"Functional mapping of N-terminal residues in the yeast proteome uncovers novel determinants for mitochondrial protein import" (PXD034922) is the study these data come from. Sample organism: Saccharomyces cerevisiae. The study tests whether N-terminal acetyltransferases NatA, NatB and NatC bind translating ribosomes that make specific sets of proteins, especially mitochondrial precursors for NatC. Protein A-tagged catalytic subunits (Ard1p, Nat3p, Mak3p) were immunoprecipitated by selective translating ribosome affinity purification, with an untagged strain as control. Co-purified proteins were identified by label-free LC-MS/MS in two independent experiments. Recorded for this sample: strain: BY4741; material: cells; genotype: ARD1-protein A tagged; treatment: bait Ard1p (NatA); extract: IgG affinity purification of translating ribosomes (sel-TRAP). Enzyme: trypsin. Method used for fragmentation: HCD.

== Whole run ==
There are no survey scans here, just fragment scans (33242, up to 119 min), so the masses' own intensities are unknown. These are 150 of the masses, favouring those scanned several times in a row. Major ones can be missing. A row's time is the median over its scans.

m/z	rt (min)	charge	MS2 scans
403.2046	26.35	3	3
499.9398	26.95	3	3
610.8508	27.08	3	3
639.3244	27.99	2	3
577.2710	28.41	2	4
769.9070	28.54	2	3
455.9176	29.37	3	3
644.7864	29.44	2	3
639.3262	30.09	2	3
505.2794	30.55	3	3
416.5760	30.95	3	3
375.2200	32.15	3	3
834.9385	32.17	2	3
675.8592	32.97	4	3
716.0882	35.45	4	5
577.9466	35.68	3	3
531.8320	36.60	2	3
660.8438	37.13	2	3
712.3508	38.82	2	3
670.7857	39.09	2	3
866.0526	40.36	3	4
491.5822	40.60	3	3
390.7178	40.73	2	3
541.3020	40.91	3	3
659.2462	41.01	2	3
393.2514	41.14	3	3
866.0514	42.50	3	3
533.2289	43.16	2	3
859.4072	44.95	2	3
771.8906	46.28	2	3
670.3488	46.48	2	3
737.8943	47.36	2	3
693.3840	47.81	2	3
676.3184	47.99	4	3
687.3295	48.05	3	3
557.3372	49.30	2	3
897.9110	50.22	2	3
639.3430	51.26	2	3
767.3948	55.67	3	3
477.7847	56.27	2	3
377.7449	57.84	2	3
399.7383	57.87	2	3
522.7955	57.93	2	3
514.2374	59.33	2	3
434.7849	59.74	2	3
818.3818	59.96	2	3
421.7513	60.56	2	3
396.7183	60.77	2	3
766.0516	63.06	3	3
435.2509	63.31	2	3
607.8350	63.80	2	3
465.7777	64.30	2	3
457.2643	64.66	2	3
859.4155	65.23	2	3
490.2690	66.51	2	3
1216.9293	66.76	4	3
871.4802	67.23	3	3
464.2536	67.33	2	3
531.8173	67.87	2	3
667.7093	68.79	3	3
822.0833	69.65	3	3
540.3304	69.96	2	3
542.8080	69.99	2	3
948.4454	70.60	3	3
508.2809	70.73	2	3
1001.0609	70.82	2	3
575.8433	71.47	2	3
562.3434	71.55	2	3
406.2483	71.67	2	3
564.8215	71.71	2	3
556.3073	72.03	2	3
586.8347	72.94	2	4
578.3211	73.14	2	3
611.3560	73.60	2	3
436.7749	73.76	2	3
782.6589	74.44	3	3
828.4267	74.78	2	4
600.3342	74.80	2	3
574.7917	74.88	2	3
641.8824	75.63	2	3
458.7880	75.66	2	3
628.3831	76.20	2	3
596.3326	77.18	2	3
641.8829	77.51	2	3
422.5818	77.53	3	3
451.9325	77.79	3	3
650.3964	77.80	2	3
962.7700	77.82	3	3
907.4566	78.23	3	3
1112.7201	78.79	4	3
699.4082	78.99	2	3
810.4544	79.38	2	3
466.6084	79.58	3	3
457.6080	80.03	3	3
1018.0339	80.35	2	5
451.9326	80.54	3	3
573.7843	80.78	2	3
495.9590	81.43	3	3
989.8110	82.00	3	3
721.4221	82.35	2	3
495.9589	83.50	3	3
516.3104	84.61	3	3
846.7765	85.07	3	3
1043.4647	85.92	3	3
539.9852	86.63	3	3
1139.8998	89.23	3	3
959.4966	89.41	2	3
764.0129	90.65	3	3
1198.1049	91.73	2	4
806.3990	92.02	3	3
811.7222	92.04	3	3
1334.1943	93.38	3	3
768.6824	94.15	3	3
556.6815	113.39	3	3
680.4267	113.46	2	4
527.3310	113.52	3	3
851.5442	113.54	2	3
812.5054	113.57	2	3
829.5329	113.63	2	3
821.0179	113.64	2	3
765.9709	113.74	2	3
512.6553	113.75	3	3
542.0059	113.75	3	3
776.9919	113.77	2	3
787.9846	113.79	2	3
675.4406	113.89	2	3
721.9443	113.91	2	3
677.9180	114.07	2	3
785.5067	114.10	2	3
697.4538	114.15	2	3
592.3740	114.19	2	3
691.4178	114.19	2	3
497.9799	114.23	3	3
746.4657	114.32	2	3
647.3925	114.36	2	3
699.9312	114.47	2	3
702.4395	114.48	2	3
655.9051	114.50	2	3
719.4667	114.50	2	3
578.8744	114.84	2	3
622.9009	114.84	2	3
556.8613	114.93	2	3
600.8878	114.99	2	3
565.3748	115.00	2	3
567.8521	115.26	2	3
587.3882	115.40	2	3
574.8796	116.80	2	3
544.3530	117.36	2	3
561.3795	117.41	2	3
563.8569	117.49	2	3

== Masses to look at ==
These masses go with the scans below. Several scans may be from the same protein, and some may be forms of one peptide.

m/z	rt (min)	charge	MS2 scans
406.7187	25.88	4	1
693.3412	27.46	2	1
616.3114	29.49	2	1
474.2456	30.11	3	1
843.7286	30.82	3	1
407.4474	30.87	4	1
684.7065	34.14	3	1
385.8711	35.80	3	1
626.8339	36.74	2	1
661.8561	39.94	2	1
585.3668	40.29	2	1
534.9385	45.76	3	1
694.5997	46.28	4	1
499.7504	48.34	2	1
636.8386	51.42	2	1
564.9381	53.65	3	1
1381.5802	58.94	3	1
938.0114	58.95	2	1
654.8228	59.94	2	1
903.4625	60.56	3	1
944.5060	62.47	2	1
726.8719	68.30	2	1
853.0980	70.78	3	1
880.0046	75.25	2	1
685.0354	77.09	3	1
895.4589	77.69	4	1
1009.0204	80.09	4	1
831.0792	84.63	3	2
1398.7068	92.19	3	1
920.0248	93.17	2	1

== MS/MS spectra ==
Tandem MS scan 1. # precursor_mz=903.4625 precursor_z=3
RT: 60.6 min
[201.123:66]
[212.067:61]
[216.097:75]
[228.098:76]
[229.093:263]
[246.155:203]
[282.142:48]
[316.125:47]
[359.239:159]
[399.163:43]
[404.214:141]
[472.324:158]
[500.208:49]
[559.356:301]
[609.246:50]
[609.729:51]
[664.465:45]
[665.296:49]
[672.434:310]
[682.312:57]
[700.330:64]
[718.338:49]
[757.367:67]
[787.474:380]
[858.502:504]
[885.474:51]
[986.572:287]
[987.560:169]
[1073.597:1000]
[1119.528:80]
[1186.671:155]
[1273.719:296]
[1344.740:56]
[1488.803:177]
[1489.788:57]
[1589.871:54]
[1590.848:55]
Fragment assignments: 246.155 y2, 359.239 y3, 472.324 y4, 559.356 y5, 672.434 y6, 787.474 y7, 858.502 y8, 986.572 y9, 1073.597 y10, 1186.671 y11, 1273.719 y12, 1344.740 y13, 1488.803 y15, 1589.871 y16, 229.093 b2, 316.125 b3, 718.338 b7, 1119.528 b11, 212.067 b2-NH3, 399.163 b4-H2O, 500.208 b5-H2O, 700.330 b7-H2O, 201.123 int SL, 216.097 int SQ
Best match: NNSTTSLSSNITGSASISQADLSLLAR
Probability: 99%
From: Protein WHI3 (WHI3, P34761)

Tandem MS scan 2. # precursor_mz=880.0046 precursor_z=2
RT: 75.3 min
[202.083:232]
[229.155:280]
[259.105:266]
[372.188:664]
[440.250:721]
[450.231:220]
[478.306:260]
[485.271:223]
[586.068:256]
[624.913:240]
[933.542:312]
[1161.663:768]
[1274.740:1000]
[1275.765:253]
Fragment assignments: 478.306 y4, 933.542 y8, 1161.663 y10, 1274.740 y11, 372.188 b4, 485.271 b5, 202.083 int SN, 259.105 int GSN
Best match: IGSNLLDLEVVQFAIK
Probability: 90%
From: SWI5-dependent HO expression protein 2 (SHE2, P36068)

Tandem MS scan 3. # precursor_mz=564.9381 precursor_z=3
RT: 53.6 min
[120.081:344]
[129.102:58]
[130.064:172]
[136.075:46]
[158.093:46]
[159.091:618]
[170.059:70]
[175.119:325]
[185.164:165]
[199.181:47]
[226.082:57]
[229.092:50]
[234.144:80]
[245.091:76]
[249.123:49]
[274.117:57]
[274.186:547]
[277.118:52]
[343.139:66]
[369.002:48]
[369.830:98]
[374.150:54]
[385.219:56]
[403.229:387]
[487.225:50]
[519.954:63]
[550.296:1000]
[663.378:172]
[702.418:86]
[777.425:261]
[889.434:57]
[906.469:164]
Fragment assignments: 175.119 y1, 274.186 y2, 403.229 y3, 550.296 y4, 663.378 y5, 777.425 y6, 906.469 y7, 274.117 b2, 487.225 b4, 158.093 y1-NH3, 385.219 y3-H2O, 889.434 y7-NH3, 229.092 int NN, 249.123 int FE-CO, 277.118 int FE, 120.081 immonium F, 159.091 immonium W
Best match: WSVNNGEENLFEVR
Probability: 99%
From: DNA-directed RNA polymerase I subunit RPA135 (RPA135, P22138)

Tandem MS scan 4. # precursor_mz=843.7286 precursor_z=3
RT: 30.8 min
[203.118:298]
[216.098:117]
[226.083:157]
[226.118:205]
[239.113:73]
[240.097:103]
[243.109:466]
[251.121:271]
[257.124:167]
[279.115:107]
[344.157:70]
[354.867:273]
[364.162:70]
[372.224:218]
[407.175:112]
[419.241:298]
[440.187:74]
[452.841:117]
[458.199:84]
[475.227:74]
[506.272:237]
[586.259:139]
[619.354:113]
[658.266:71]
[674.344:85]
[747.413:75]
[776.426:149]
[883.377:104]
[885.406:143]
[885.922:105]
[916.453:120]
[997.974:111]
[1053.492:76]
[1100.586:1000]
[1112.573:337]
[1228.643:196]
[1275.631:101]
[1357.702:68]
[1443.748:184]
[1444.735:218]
Fragment assignments: 372.224 y3, 674.344 y6, 916.453 y8, 1112.573 y10, 1275.631 y11, 885.406 y15^2+, 997.974 y17^2+, 279.115 b2, 407.175 b3, 1053.492 y18-NH3^2+, 251.121 a2, 364.162 int PEH, 658.266 int PEHMY
Best match: FMQQPQPEHMYPVNQSNTPQK
Probability: 90%
From: Protein WHI3 (WHI3, P34761)

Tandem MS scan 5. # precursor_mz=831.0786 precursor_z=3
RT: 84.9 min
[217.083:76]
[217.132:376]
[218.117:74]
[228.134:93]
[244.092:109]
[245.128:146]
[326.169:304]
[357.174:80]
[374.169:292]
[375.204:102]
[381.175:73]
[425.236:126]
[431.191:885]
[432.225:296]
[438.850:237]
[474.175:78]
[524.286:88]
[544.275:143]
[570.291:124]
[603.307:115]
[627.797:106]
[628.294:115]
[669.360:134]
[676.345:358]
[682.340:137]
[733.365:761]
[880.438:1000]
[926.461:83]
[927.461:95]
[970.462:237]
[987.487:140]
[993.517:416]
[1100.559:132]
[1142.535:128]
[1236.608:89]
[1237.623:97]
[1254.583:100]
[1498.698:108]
Fragment assignments: 375.204 y3, 432.225 y4, 676.345 y6, 733.365 y7, 880.438 y8, 993.517 y9, 1236.608 y11, 245.128 b2, 570.291 b5, 669.360 b6, 926.461 b8, 1142.535 b10, 1498.698 b13, 217.132 a2, 217.083 int ES, 228.134 int VQ, 244.092 int NE, 326.169 int PLD, 357.174 int VQE, 425.236 int PLDV, 682.340 int PLDVQE, 927.461 b8 isotope
Best match: PFPLDVQESELNEIFGPFGPMK
Probability: 99%
From: Serine/arginine (SR)-type shuttling mRNA binding protein NPL3 (NPL3, Q01560)

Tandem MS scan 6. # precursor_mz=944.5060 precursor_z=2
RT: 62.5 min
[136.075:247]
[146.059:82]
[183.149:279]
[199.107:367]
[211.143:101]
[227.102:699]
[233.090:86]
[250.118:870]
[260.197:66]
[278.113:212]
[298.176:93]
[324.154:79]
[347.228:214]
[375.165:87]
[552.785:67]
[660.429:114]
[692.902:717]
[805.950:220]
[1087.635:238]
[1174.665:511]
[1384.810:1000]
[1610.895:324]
Fragment assignments: 260.197 y2, 347.228 y3, 660.429 y6, 1087.635 y10, 1174.665 y11, 1384.810 y13, 692.902 y13^2+, 1610.895 y15, 805.950 y15^2+, 278.113 b2, 375.165 b3, 250.118 a2, 183.149 int PL-CO, 199.107 int PE-CO, 211.143 int PL, 227.102 int PE, 298.176 int PLS, 324.154 int PEP, 136.075 immonium Y
Best match: NYPEPLSGEQLSLLSIK
Probability: 99%
From: Ribosome biogenesis ATPase RIX7 (RIX7, Q07844)

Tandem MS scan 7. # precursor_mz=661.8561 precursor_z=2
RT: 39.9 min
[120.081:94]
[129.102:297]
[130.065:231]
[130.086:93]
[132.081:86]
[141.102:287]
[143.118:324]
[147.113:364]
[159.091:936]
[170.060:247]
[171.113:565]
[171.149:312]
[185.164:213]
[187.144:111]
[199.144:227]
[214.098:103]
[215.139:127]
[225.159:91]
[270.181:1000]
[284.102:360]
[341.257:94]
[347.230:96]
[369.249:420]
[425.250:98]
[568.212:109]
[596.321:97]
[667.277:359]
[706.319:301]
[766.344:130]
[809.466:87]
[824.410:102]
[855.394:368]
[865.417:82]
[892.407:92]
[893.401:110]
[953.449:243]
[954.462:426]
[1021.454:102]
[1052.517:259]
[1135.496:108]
Fragment assignments: 425.250 y4, 855.394 y9, 954.462 y10, 171.113 b2, 270.181 b3, 369.249 b4, 824.410 b9-NH3, 143.118 a2, 341.257 a4
Best match: AVVVVGDSNGHVGL
Probability: 90%
From: Small ribosomal subunit protein uS5 (RPS2, P25443)

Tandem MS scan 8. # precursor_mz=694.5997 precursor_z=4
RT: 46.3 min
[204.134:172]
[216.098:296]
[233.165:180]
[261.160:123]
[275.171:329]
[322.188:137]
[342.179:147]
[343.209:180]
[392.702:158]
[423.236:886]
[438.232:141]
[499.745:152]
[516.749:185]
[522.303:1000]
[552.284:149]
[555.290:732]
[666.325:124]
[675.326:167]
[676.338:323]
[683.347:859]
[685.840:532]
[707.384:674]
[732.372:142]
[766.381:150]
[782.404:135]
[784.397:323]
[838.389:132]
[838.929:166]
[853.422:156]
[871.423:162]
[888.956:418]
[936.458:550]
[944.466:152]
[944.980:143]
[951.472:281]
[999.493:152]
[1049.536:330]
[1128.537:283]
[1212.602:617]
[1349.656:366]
Fragment assignments: 322.188 y2, 423.236 y3, 522.303 y4, 707.384 y6, 936.458 y8, 1049.536 y9, 1212.602 y10, 1349.656 y11, 675.326 y11^2+, 888.956 y15^2+, 343.209 b3, 555.290 b5, 683.347 b6, 342.179 b6^2+, 784.397 b7, 392.702 b7^2+, 871.423 b8, 999.493 b9, 782.404 b14^2+, 944.466 y16-NH3^2+, 666.325 b6-NH3, 766.381 b7-H2O, 853.422 b8-H2O, 216.098 int SQ
Best match: SVRPDQTSQTNVLHYLNDGQVTFR
Probability: 99%
From: DNA-directed RNA polymerase I subunit RPA135 (RPA135, P22138)

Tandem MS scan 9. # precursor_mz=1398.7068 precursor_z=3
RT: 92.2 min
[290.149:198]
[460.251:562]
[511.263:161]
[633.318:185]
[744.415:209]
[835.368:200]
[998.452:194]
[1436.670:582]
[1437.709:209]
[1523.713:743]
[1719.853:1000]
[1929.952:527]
Fragment assignments: 633.318 y6, 835.368 y8, 998.452 y9, 1436.670 y13, 1523.713 y14, 1719.853 y16, 1929.952 y18, 290.149 b3, 460.251 b5, 744.415 b8, 511.263 int PNLW
Best match: AAFVAIGNTYGFLTPNLWAEQPLPVSPLDIYSDEASAQK
Probability: 90%
From: Small ribosomal subunit protein uS5 (RPS2, P25443)

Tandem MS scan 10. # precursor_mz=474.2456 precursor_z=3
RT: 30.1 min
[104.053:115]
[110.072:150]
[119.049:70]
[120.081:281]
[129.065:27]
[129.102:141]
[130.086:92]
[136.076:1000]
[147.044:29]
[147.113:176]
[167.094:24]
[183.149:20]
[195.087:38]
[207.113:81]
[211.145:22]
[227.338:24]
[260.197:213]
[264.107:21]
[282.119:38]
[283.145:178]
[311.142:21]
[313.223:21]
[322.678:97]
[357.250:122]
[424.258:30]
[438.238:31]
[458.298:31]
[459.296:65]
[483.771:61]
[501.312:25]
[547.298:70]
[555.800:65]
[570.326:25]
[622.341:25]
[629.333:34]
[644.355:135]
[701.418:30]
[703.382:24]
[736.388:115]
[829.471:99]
Fragment assignments: 147.113 y1, 260.197 y2, 701.418 y6, 829.471 y8, 483.771 y9^2+, 555.800 y11^2+, 629.333 y12^2+, 311.142 b2, 129.102 y1-H2O, 130.086 y1-NH3, 570.326 y5-H2O, 283.145 a2, 129.065 int GA, 167.094 int GH-CO, 195.087 int GH, 264.107 int SGH-H2O, 282.119 int SGH, 110.072 immonium H, 120.081 immonium F, 136.076 immonium Y
Best match: YFSGHGALVNDLK
Probability: 99%
From: COMPASS component SWD2 (SWD2, P36104)

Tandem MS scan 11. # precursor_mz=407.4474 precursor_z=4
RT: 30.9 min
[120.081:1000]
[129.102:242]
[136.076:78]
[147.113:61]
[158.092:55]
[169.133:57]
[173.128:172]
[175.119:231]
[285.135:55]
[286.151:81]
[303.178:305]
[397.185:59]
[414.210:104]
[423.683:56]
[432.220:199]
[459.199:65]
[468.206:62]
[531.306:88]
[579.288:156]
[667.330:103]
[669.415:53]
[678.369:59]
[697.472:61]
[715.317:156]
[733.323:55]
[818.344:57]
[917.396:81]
Fragment assignments: 175.119 y1, 303.178 y2, 432.220 y3, 579.288 y4, 733.323 b6, 468.206 b8^2+, 158.092 y1-NH3, 286.151 y2-NH3, 414.210 y3-H2O, 715.317 b6-H2O, 423.683 b7-H2O^2+, 917.396 b8-H2O, 459.199 b8-H2O^2+, 120.081 immonium F
Best match: EDIHTHMAIFEQR
Probability: 99%
From: Ribosomal RNA-processing protein 7 (RRP7, P25368)

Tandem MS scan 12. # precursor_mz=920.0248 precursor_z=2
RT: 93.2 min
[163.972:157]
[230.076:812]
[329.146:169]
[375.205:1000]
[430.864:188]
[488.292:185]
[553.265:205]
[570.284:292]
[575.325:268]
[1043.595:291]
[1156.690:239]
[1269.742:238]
Fragment assignments: 375.205 y3, 488.292 y4, 575.325 y5, 1043.595 y9, 1156.690 y10, 1269.742 y11, 230.076 b2, 329.146 b3, 570.284 b5, 553.265 b5-NH3
Best match: DNVQLLINQLLSLPMK
Probability: 99%
From: Regulator of ribosome biosynthesis (RRS1, Q08746)

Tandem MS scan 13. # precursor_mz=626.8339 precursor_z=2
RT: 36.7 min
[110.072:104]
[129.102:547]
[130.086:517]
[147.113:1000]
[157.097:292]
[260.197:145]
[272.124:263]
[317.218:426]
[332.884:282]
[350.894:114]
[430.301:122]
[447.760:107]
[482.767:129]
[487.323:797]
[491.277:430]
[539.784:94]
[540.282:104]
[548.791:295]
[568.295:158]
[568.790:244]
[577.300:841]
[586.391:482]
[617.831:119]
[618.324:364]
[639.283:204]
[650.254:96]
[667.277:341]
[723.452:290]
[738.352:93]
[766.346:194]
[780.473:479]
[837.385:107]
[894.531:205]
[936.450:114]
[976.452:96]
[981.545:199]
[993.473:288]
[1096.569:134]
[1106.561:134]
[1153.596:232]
Fragment assignments: 147.113 y1, 260.197 y2, 317.218 y3, 430.301 y4, 487.323 y5, 586.391 y6, 723.452 y7, 780.473 y8, 447.760 y9^2+, 981.545 y10, 491.277 y10^2+, 1096.569 y11, 548.791 y11^2+, 1153.596 y12, 577.300 y12^2+, 157.097 b2, 272.124 b3, 667.277 b7, 766.346 b8, 936.450 b10, 993.473 b11, 1106.561 b12, 130.086 y1-NH3, 482.767 y10-NH3^2+, 539.784 y11-H2O^2+, 540.282 y11-NH3^2+, 568.295 y12-H2O^2+, 568.790 y12-NH3^2+, 650.254 b7-NH3, 976.452 b11-NH3, 129.102 a2, 639.283 a7, 738.352 a8, 617.831 precursor-H2O^2+, 618.324 precursor-NH3^2+, 110.072 immonium H
Best match: VGDSNGHVGLGIK
Probability: 99%
From: Small ribosomal subunit protein uS5 (RPS2, P25443)

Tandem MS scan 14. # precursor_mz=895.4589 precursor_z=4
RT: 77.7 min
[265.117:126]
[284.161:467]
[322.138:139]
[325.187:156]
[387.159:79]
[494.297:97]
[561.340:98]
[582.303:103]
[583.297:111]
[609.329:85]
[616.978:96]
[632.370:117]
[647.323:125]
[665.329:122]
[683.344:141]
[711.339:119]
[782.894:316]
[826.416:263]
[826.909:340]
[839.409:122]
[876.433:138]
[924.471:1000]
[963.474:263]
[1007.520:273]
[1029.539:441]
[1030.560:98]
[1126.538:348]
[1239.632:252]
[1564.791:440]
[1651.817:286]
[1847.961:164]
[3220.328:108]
Fragment assignments: 561.340 y5, 632.370 y6, 876.433 y8, 963.474 y9, 1126.538 y10, 1239.632 y11, 1564.791 y14, 782.894 y14^2+, 1651.817 y15, 826.416 y15^2+, 1847.961 y17, 924.471 y17^2+, 1029.539 y19^2+, 265.117 b2, 322.138 b3, 582.303 b5, 683.344 b6, 1007.520 b9, 665.329 b6-H2O, 284.161 int PVS, 325.187 int PNL, 494.297 int PLPVS
Best match: TYGFLTPNLWAEQPLPVSPLDIYSDEASAQKK
Probability: 90%
From: Small ribosomal subunit protein uS5 (RPS2, P25443)

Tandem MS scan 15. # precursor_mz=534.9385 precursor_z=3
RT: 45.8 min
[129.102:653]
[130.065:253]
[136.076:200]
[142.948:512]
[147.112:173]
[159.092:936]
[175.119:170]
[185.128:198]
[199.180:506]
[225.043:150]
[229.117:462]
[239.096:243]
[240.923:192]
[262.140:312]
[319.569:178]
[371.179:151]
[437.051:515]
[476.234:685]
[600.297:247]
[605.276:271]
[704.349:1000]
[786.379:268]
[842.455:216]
Fragment assignments: 147.112 y1, 262.140 y2, 476.234 y4, 605.276 y5, 704.349 y6, 600.297 b5, 786.379 b6, 129.102 y1-H2O, 229.117 int LD, 159.092 immonium W
Best match: KLDDQWLVEVDDK
Probability: 99%
From: Regulator of ribosome biosynthesis (RRS1, Q08746)

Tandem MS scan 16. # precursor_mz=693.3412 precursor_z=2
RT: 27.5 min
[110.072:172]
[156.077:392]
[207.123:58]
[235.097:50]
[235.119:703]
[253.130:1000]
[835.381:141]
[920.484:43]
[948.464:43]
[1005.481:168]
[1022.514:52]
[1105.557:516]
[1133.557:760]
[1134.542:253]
Fragment assignments: 156.077 y1, 253.130 y2, 835.381 b7, 948.464 b8, 1005.481 b9, 1133.557 b10, 235.119 y2-H2O, 1105.557 a10, 110.072 immonium H
Best match: RGYWGTNLGQPH
Probability: 90%
From: Small ribosomal subunit protein uS5 (RPS2, P25443)

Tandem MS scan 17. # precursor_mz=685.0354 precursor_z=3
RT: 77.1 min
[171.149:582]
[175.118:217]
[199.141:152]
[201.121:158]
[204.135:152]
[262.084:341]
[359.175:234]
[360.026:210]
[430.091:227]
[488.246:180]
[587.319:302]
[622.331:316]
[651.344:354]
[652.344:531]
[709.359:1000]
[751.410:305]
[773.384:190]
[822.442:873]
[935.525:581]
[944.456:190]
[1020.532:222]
Fragment assignments: 175.118 y1, 622.331 y5, 709.359 y6, 822.442 y7, 935.525 y8, 199.141 b2, 773.384 b8-H2O, 171.149 a2, 201.121 int LS
Best match: VVEGFGTTIDVILSNGYLR
Probability: 90%
From: Eukaryotic translation initiation factor 5B (FUN12, P39730)

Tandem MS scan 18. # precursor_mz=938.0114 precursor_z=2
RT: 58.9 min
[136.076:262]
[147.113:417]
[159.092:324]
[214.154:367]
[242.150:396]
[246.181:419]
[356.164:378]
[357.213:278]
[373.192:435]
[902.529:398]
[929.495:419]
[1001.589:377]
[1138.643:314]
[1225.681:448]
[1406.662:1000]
Fragment assignments: 147.113 y1, 246.181 y2, 1001.589 y9, 1138.643 y10, 1225.681 y11, 242.150 b2, 373.192 b3, 357.213 y3-H2O, 356.164 b3-NH3, 214.154 a2, 136.076 immonium Y
Best match: QLMYLSHVEATILEVK with an M+1 precursor
Probability: 99%
From: Eukaryotic translation initiation factor 5B (FUN12, P39730)

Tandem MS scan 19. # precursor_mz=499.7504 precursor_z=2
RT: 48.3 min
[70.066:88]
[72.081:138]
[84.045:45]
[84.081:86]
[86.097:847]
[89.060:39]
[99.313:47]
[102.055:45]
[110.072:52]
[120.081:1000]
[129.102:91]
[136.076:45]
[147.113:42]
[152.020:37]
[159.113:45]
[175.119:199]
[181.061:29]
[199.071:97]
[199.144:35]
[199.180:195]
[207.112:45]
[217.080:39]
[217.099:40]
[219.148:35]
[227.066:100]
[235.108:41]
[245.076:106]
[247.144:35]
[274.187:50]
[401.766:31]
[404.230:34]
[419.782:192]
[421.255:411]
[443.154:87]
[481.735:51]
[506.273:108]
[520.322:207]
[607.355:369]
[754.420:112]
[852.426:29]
Fragment assignments: 175.119 y1, 274.187 y2, 421.255 y3, 520.322 y4, 607.355 y5, 754.420 y6, 245.076 b2, 404.230 y3-NH3, 852.426 y7-NH3, 227.066 b2-H2O, 102.055 a1, 217.080 a2, 207.112 int FS-CO, 217.099 int FS-H2O, 219.148 int VF-CO, 235.108 int FS, 247.144 int VF, 72.081 immonium V, 84.045 immonium E-H2O, 120.081 immonium F
Best match: EDFSVFVR
Probability: 99%
From: Nucleolar protein 4 (NOP4, P37838)

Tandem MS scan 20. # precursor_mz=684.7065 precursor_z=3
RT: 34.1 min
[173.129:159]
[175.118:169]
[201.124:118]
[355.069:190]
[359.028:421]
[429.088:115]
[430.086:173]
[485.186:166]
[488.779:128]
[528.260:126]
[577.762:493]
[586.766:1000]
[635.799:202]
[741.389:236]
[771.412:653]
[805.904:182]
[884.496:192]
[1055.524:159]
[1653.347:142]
Fragment assignments: 771.412 y6, 884.496 y7, 741.389 y12^2+, 805.904 y13^2+, 201.124 b2, 1055.524 b9, 528.260 b9^2+, 173.129 a2, 485.186 int EPEE
Best match: ISLKEPEEEIINQERPK
Probability: 90%
From: Uncharacterized protein YNL050C (YNL050C, P53952)

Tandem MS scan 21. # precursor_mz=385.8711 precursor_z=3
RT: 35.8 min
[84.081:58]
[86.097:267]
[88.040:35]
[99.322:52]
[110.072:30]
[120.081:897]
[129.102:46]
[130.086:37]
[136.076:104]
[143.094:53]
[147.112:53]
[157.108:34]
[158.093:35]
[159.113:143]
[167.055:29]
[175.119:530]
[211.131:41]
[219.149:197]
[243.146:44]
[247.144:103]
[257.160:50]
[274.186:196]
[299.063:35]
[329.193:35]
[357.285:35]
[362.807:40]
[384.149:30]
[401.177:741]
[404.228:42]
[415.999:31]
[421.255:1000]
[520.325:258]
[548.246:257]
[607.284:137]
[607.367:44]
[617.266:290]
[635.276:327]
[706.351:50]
Fragment assignments: 175.119 y1, 274.186 y2, 421.255 y3, 211.131 y3^2+, 520.325 y4, 401.177 b3, 548.246 b4, 635.276 b5, 157.108 y1-H2O, 158.093 y1-NH3, 257.160 y2-NH3, 404.228 y3-NH3, 384.149 b3-NH3, 617.266 b5-H2O, 607.284 a5, 219.149 int VF-CO, 247.144 int VF, 88.040 immonium D, 120.081 immonium F
Best match: REDFSVFVR with an M+1 precursor
Probability: 99%
From: Nucleolar protein 4 (NOP4, P37838)

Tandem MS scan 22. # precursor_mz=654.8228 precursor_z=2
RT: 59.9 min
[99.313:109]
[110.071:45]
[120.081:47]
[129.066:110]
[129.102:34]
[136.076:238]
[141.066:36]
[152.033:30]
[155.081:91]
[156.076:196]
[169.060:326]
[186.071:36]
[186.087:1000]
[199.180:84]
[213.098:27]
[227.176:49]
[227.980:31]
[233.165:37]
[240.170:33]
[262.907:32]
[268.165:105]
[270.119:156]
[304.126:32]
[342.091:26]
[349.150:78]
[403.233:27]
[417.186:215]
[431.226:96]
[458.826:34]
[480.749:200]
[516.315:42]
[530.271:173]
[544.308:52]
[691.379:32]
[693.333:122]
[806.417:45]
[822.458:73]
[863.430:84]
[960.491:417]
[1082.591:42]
Fragment assignments: 156.076 y1, 213.098 y2, 270.119 y3, 417.186 y4, 530.271 y5, 693.333 y6, 806.417 y7, 960.491 y9, 480.749 y9^2+, 186.087 b2, 349.150 b3, 169.060 b2-NH3, 155.081 int PG, 268.165 int PGL, 431.226 int YPGL, 544.308 int PGLYL, 691.379 int PGLYLF, 110.071 immonium H, 120.081 immonium F, 136.076 immonium Y
Best match: GQYPGLYLFGGH
Probability: 99%
From: DNA-directed RNA polymerase I subunit RPA135 (RPA135, P22138)

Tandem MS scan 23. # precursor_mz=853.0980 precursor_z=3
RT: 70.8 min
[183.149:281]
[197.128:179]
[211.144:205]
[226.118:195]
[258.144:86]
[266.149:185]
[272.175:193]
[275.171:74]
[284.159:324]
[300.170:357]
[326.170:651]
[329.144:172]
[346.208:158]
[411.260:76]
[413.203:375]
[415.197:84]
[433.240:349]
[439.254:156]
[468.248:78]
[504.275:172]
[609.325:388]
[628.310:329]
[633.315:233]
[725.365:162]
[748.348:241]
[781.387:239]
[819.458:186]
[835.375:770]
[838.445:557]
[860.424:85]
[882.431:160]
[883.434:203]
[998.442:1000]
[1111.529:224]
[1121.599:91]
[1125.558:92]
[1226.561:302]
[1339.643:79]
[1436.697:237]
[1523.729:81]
Compared with scan 9, the neutral mass is about 1636.83 Da lighter. Recurring here: that scan's y6, y8, y9, y13 and y14.
Fragment assignments: 275.171 y2, 346.208 y3, 433.240 y4, 504.275 y5, 633.315 y6, 748.348 y7, 835.375 y8, 998.442 y9, 1111.529 y10, 1226.561 y11, 1339.643 y12, 1436.697 y13, 1523.729 y14, 860.424 y16^2+, 300.170 b2, 628.310 b5, 725.365 b6, 838.445 b7, 1121.599 b10, 258.144 y2-NH3, 272.175 a2, 183.149 int PL-CO, 197.128 int PV, 211.144 int PL, 226.118 int QP, 266.149 int PVS-H2O, 284.159 int PVS, 326.170 int PLD, 329.144 int AEQ, 413.203 int SPLD, 439.254 int PLDI, 468.248 int EQPL, 609.325 int PVSPLD
Best match: LWAEQPLPVSPLDIYSDEASAQK
Probability: 99%
From: Small ribosomal subunit protein uS5 (RPS2, P25443)

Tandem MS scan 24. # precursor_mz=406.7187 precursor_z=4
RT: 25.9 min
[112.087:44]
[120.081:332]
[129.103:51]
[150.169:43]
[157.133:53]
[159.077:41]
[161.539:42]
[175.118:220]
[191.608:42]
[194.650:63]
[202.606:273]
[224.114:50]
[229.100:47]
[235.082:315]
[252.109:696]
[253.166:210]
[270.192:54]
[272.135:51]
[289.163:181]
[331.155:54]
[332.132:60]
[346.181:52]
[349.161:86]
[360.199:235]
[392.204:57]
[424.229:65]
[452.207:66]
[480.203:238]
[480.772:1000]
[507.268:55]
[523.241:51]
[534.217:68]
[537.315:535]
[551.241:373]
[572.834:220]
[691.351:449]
Fragment assignments: 175.118 y1, 289.163 y2, 360.199 y3, 507.268 y4, 691.351 y6, 346.181 y6^2+, 424.229 y7^2+, 480.772 y8^2+, 537.315 y9^2+, 572.834 y10^2+, 252.109 b2, 349.161 b3, 480.203 b4, 551.241 b5, 272.135 y2-NH3, 235.082 b2-NH3, 331.155 b3-H2O, 332.132 b3-NH3, 534.217 b5-NH3, 224.114 a2, 452.207 a4, 523.241 a5, 229.100 int PM, 270.192 int IR, 112.087 immonium R-NH3, 120.081 immonium F
Best match: NHPMAIIRPSFANR
Probability: 99%
From: DNA-directed RNA polymerase I subunit RPA135 (RPA135, P22138)

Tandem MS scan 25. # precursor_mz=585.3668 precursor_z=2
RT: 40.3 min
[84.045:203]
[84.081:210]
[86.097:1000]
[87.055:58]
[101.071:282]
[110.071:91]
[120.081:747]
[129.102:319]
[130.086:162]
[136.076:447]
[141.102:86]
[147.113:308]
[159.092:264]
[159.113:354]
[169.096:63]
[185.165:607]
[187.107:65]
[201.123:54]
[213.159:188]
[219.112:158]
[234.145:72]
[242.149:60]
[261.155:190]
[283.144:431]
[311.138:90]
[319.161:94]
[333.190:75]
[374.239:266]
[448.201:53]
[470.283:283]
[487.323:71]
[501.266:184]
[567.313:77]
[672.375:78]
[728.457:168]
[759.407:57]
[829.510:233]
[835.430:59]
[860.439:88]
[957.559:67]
Fragment assignments: 147.113 y1, 261.155 y2, 374.239 y3, 487.323 y4, 829.510 y7, 213.159 b2, 129.102 y1-H2O, 130.086 y1-NH3, 470.283 y8-H2O^2+, 185.165 a2, 242.149 int LQ, 84.045 immonium Q-NH3, 84.081 immonium K-NH3, 86.097 immonium L/I, 87.055 immonium N, 101.071 immonium Q
Best match: VLQTLQIINK
Probability: 99%
From: Eukaryotic translation initiation factor 5B (FUN12, P39730)

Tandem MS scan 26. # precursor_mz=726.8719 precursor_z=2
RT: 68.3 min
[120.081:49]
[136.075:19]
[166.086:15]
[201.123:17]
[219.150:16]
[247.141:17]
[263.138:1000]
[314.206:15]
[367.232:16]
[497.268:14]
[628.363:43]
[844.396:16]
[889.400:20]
Fragment assignments: 166.086 y1, 263.138 y2, 247.141 b2, 889.400 b9-H2O, 219.150 a2, 201.123 int TV, 120.081 immonium F
Best match: FVGGNETTTVAIPF
Probability: 60%
Lower-ranked matches: something else, probability 40%
From: DNA-directed RNA polymerase I subunit RPA135 (RPA135, P22138), if the peptide is right

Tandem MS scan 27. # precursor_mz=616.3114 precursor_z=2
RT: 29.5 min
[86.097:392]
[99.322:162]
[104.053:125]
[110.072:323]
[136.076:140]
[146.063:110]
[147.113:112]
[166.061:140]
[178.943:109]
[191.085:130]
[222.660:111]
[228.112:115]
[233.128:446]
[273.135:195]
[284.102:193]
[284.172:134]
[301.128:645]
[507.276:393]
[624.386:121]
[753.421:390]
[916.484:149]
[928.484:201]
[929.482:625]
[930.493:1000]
Fragment assignments: 147.113 y1, 284.172 y2, 624.386 y5, 753.421 y6, 916.484 y7, 507.276 y8^2+, 191.085 a2, 86.097 immonium L/I, 104.053 immonium M, 110.072 immonium H, 136.076 immonium Y
Best match: MSPYELVQHK
Probability: 99%
From: DNA-directed RNA polymerase I subunit RPA135 (RPA135, P22138)

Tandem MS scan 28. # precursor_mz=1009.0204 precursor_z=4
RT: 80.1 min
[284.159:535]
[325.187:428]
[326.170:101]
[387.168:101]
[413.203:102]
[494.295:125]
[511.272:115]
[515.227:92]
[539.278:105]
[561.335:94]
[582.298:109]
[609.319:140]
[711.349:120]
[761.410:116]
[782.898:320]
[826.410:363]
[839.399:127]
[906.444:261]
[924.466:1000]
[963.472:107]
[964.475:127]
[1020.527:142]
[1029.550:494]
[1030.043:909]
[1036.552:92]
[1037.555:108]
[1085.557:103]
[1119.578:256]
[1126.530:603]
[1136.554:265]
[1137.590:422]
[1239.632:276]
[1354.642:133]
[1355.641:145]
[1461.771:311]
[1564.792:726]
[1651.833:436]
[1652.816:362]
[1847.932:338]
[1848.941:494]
Relative to scan 14, this peptide measures about 454.25 Da heavier. Recurring here: scan 14's y10, y11, y14, y14^2+, y15, y15^2+, y17^2+ and y19^2+. Moved by the same mass: scan 14's b5 to 1036.552 (b10 here), b6 to 1137.590 (b11 here), b9 to 1461.771 (b14 here).
Fragment assignments: 561.335 y5, 761.410 y7, 963.472 y9, 1126.530 y10, 1239.632 y11, 1354.642 y12, 1564.792 y14, 782.898 y14^2+, 1651.833 y15, 826.410 y15^2+, 924.466 y17^2+, 1029.550 y19^2+, 1037.555 y28^3+, 1036.552 b10, 1137.590 b11, 1461.771 b14, 1847.932 b17, 1020.527 y19-H2O^2+, 539.278 b6-NH3, 906.444 b9-NH3, 1119.578 b11-H2O, 284.159 int PVS, 325.187 int PNL, 326.170 int PLD, 387.168 int WAE, 413.203 int SPLD, 494.295 int PLPVS, 515.227 int WAEQ, 609.319 int PVSPLD, 711.349 int PNLWAE, 964.475 y9 isotope, 1030.043 y19^2+ isotope, 1355.641 y12 isotope, 1848.941 b17 isotope
Best match: VAIGNTYGFLTPNLWAEQPLPVSPLDIYSDEASAQKK
Probability: 90%
From: Small ribosomal subunit protein uS5 (RPS2, P25443)

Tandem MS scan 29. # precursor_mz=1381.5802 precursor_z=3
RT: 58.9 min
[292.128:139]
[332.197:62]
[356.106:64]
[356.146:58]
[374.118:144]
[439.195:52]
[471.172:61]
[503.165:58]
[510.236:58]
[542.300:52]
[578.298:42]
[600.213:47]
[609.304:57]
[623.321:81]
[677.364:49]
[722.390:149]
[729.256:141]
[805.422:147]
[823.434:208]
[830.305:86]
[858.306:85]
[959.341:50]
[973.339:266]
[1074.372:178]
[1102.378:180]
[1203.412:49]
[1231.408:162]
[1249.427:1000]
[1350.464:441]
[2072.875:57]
Fragment assignments: no ion series assigned
Best match: none found

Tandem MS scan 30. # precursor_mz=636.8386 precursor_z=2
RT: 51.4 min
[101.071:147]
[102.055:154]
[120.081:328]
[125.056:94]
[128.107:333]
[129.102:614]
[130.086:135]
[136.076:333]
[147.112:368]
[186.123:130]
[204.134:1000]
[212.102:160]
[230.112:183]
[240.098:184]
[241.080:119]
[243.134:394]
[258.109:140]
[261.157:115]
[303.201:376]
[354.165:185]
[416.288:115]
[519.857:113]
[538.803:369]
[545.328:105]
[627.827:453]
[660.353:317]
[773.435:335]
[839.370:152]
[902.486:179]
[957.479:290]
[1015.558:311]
Fragment assignments: 147.112 y1, 204.134 y2, 303.201 y3, 416.288 y4, 545.328 y5, 660.353 y6, 773.435 y7, 902.486 y8, 1015.558 y9, 258.109 b2, 129.102 y1-H2O, 130.086 y1-NH3, 186.123 y2-H2O, 240.098 b2-H2O, 241.080 b2-NH3, 354.165 b3-NH3, 839.370 b7-H2O, 101.071 a1, 230.112 a2, 627.827 precursor-H2O^2+, 243.134 int EL, 102.055 immonium E
Best match: QELELDELVGK
Probability: 99%
From: RNA-binding protein SGN1 (SGN1, P40561)

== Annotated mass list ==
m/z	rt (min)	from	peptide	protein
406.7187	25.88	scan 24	NHPMAIIRPSFANR	RPA135
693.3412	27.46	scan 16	RGYWGTNLGQPH	RPS2
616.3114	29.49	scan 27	MSPYELVQHK	RPA135
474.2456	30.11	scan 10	YFSGHGALVNDLK	SWD2
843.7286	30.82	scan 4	FMQQPQPEHMYPVNQSNTPQK	WHI3
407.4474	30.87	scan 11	EDIHTHMAIFEQR	RRP7
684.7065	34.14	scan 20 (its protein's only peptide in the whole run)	ISLKEPEEEIINQERPK	YNL050C (rests on one peptide)
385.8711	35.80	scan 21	REDFSVFVR with an M+1 precursor	NOP4
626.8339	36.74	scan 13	VGDSNGHVGLGIK	RPS2
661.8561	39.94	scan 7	AVVVVGDSNGHVGL	RPS2
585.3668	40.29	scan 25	VLQTLQIINK	FUN12
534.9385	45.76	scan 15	KLDDQWLVEVDDK	RRS1
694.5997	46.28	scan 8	SVRPDQTSQTNVLHYLNDGQVTFR	RPA135
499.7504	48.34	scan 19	EDFSVFVR	NOP4
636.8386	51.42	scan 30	QELELDELVGK	SGN1
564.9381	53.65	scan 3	WSVNNGEENLFEVR	RPA135
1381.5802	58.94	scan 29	unknown	-
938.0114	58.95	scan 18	QLMYLSHVEATILEVK with an M+1 precursor	FUN12
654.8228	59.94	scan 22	GQYPGLYLFGGH	RPA135
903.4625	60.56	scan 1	NNSTTSLSSNITGSASISQADLSLLAR	WHI3
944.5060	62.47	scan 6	NYPEPLSGEQLSLLSIK	RIX7
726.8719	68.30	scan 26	FVGGNETTTVAIPF (uncertain)	RPA135, if the peptide is right
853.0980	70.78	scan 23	LWAEQPLPVSPLDIYSDEASAQK	RPS2
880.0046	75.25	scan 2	IGSNLLDLEVVQFAIK	SHE2
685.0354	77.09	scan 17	VVEGFGTTIDVILSNGYLR	FUN12
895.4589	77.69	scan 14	TYGFLTPNLWAEQPLPVSPLDIYSDEASAQKK	RPS2
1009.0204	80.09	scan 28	VAIGNTYGFLTPNLWAEQPLPVSPLDIYSDEASAQKK	RPS2
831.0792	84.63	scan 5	PFPLDVQESELNEIFGPFGPMK	NPL3
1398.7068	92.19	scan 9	AAFVAIGNTYGFLTPNLWAEQPLPVSPLDIYSDEASAQK	RPS2
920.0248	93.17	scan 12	DNVQLLINQLLSLPMK	RRS1

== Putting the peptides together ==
- Scans 1 and 4: 2 peptides of Protein WHI3 (WHI3, P34761). These scans cover residues 462-482 and 497-523 of its 661 residues.
- Scans 3, 8, 22, 24 and 27: 5 peptides of DNA-directed RNA polymerase I subunit RPA135 (RPA135, P22138). These scans cover residues 143-156, 175-184, 212-225, 238-261 and 635-646 of its 1203 residues. Scan 26 may belong here too.
- Scans 7, 9, 13, 14, 16, 23 and 28: 7 peptides of Small ribosomal subunit protein uS5 (RPS2, P25443). These scans cover residues 100-116, 141-152 and 213-252 of its 254 residues.
- Scans 12 and 15: 2 peptides of Regulator of ribosome biosynthesis (RRS1, Q08746). These scans cover residues 56-71 and 153-165 of its 203 residues.
- Scans 17, 18 and 25: 3 peptides of Eukaryotic translation initiation factor 5B (FUN12, P39730). These scans cover residues 623-657 and 867-876 of its 1002 residues.
- Scans 19 and 21: 2 peptides of Nucleolar protein 4 (NOP4, P37838). These scans cover residues 287-295 of its 685 residues.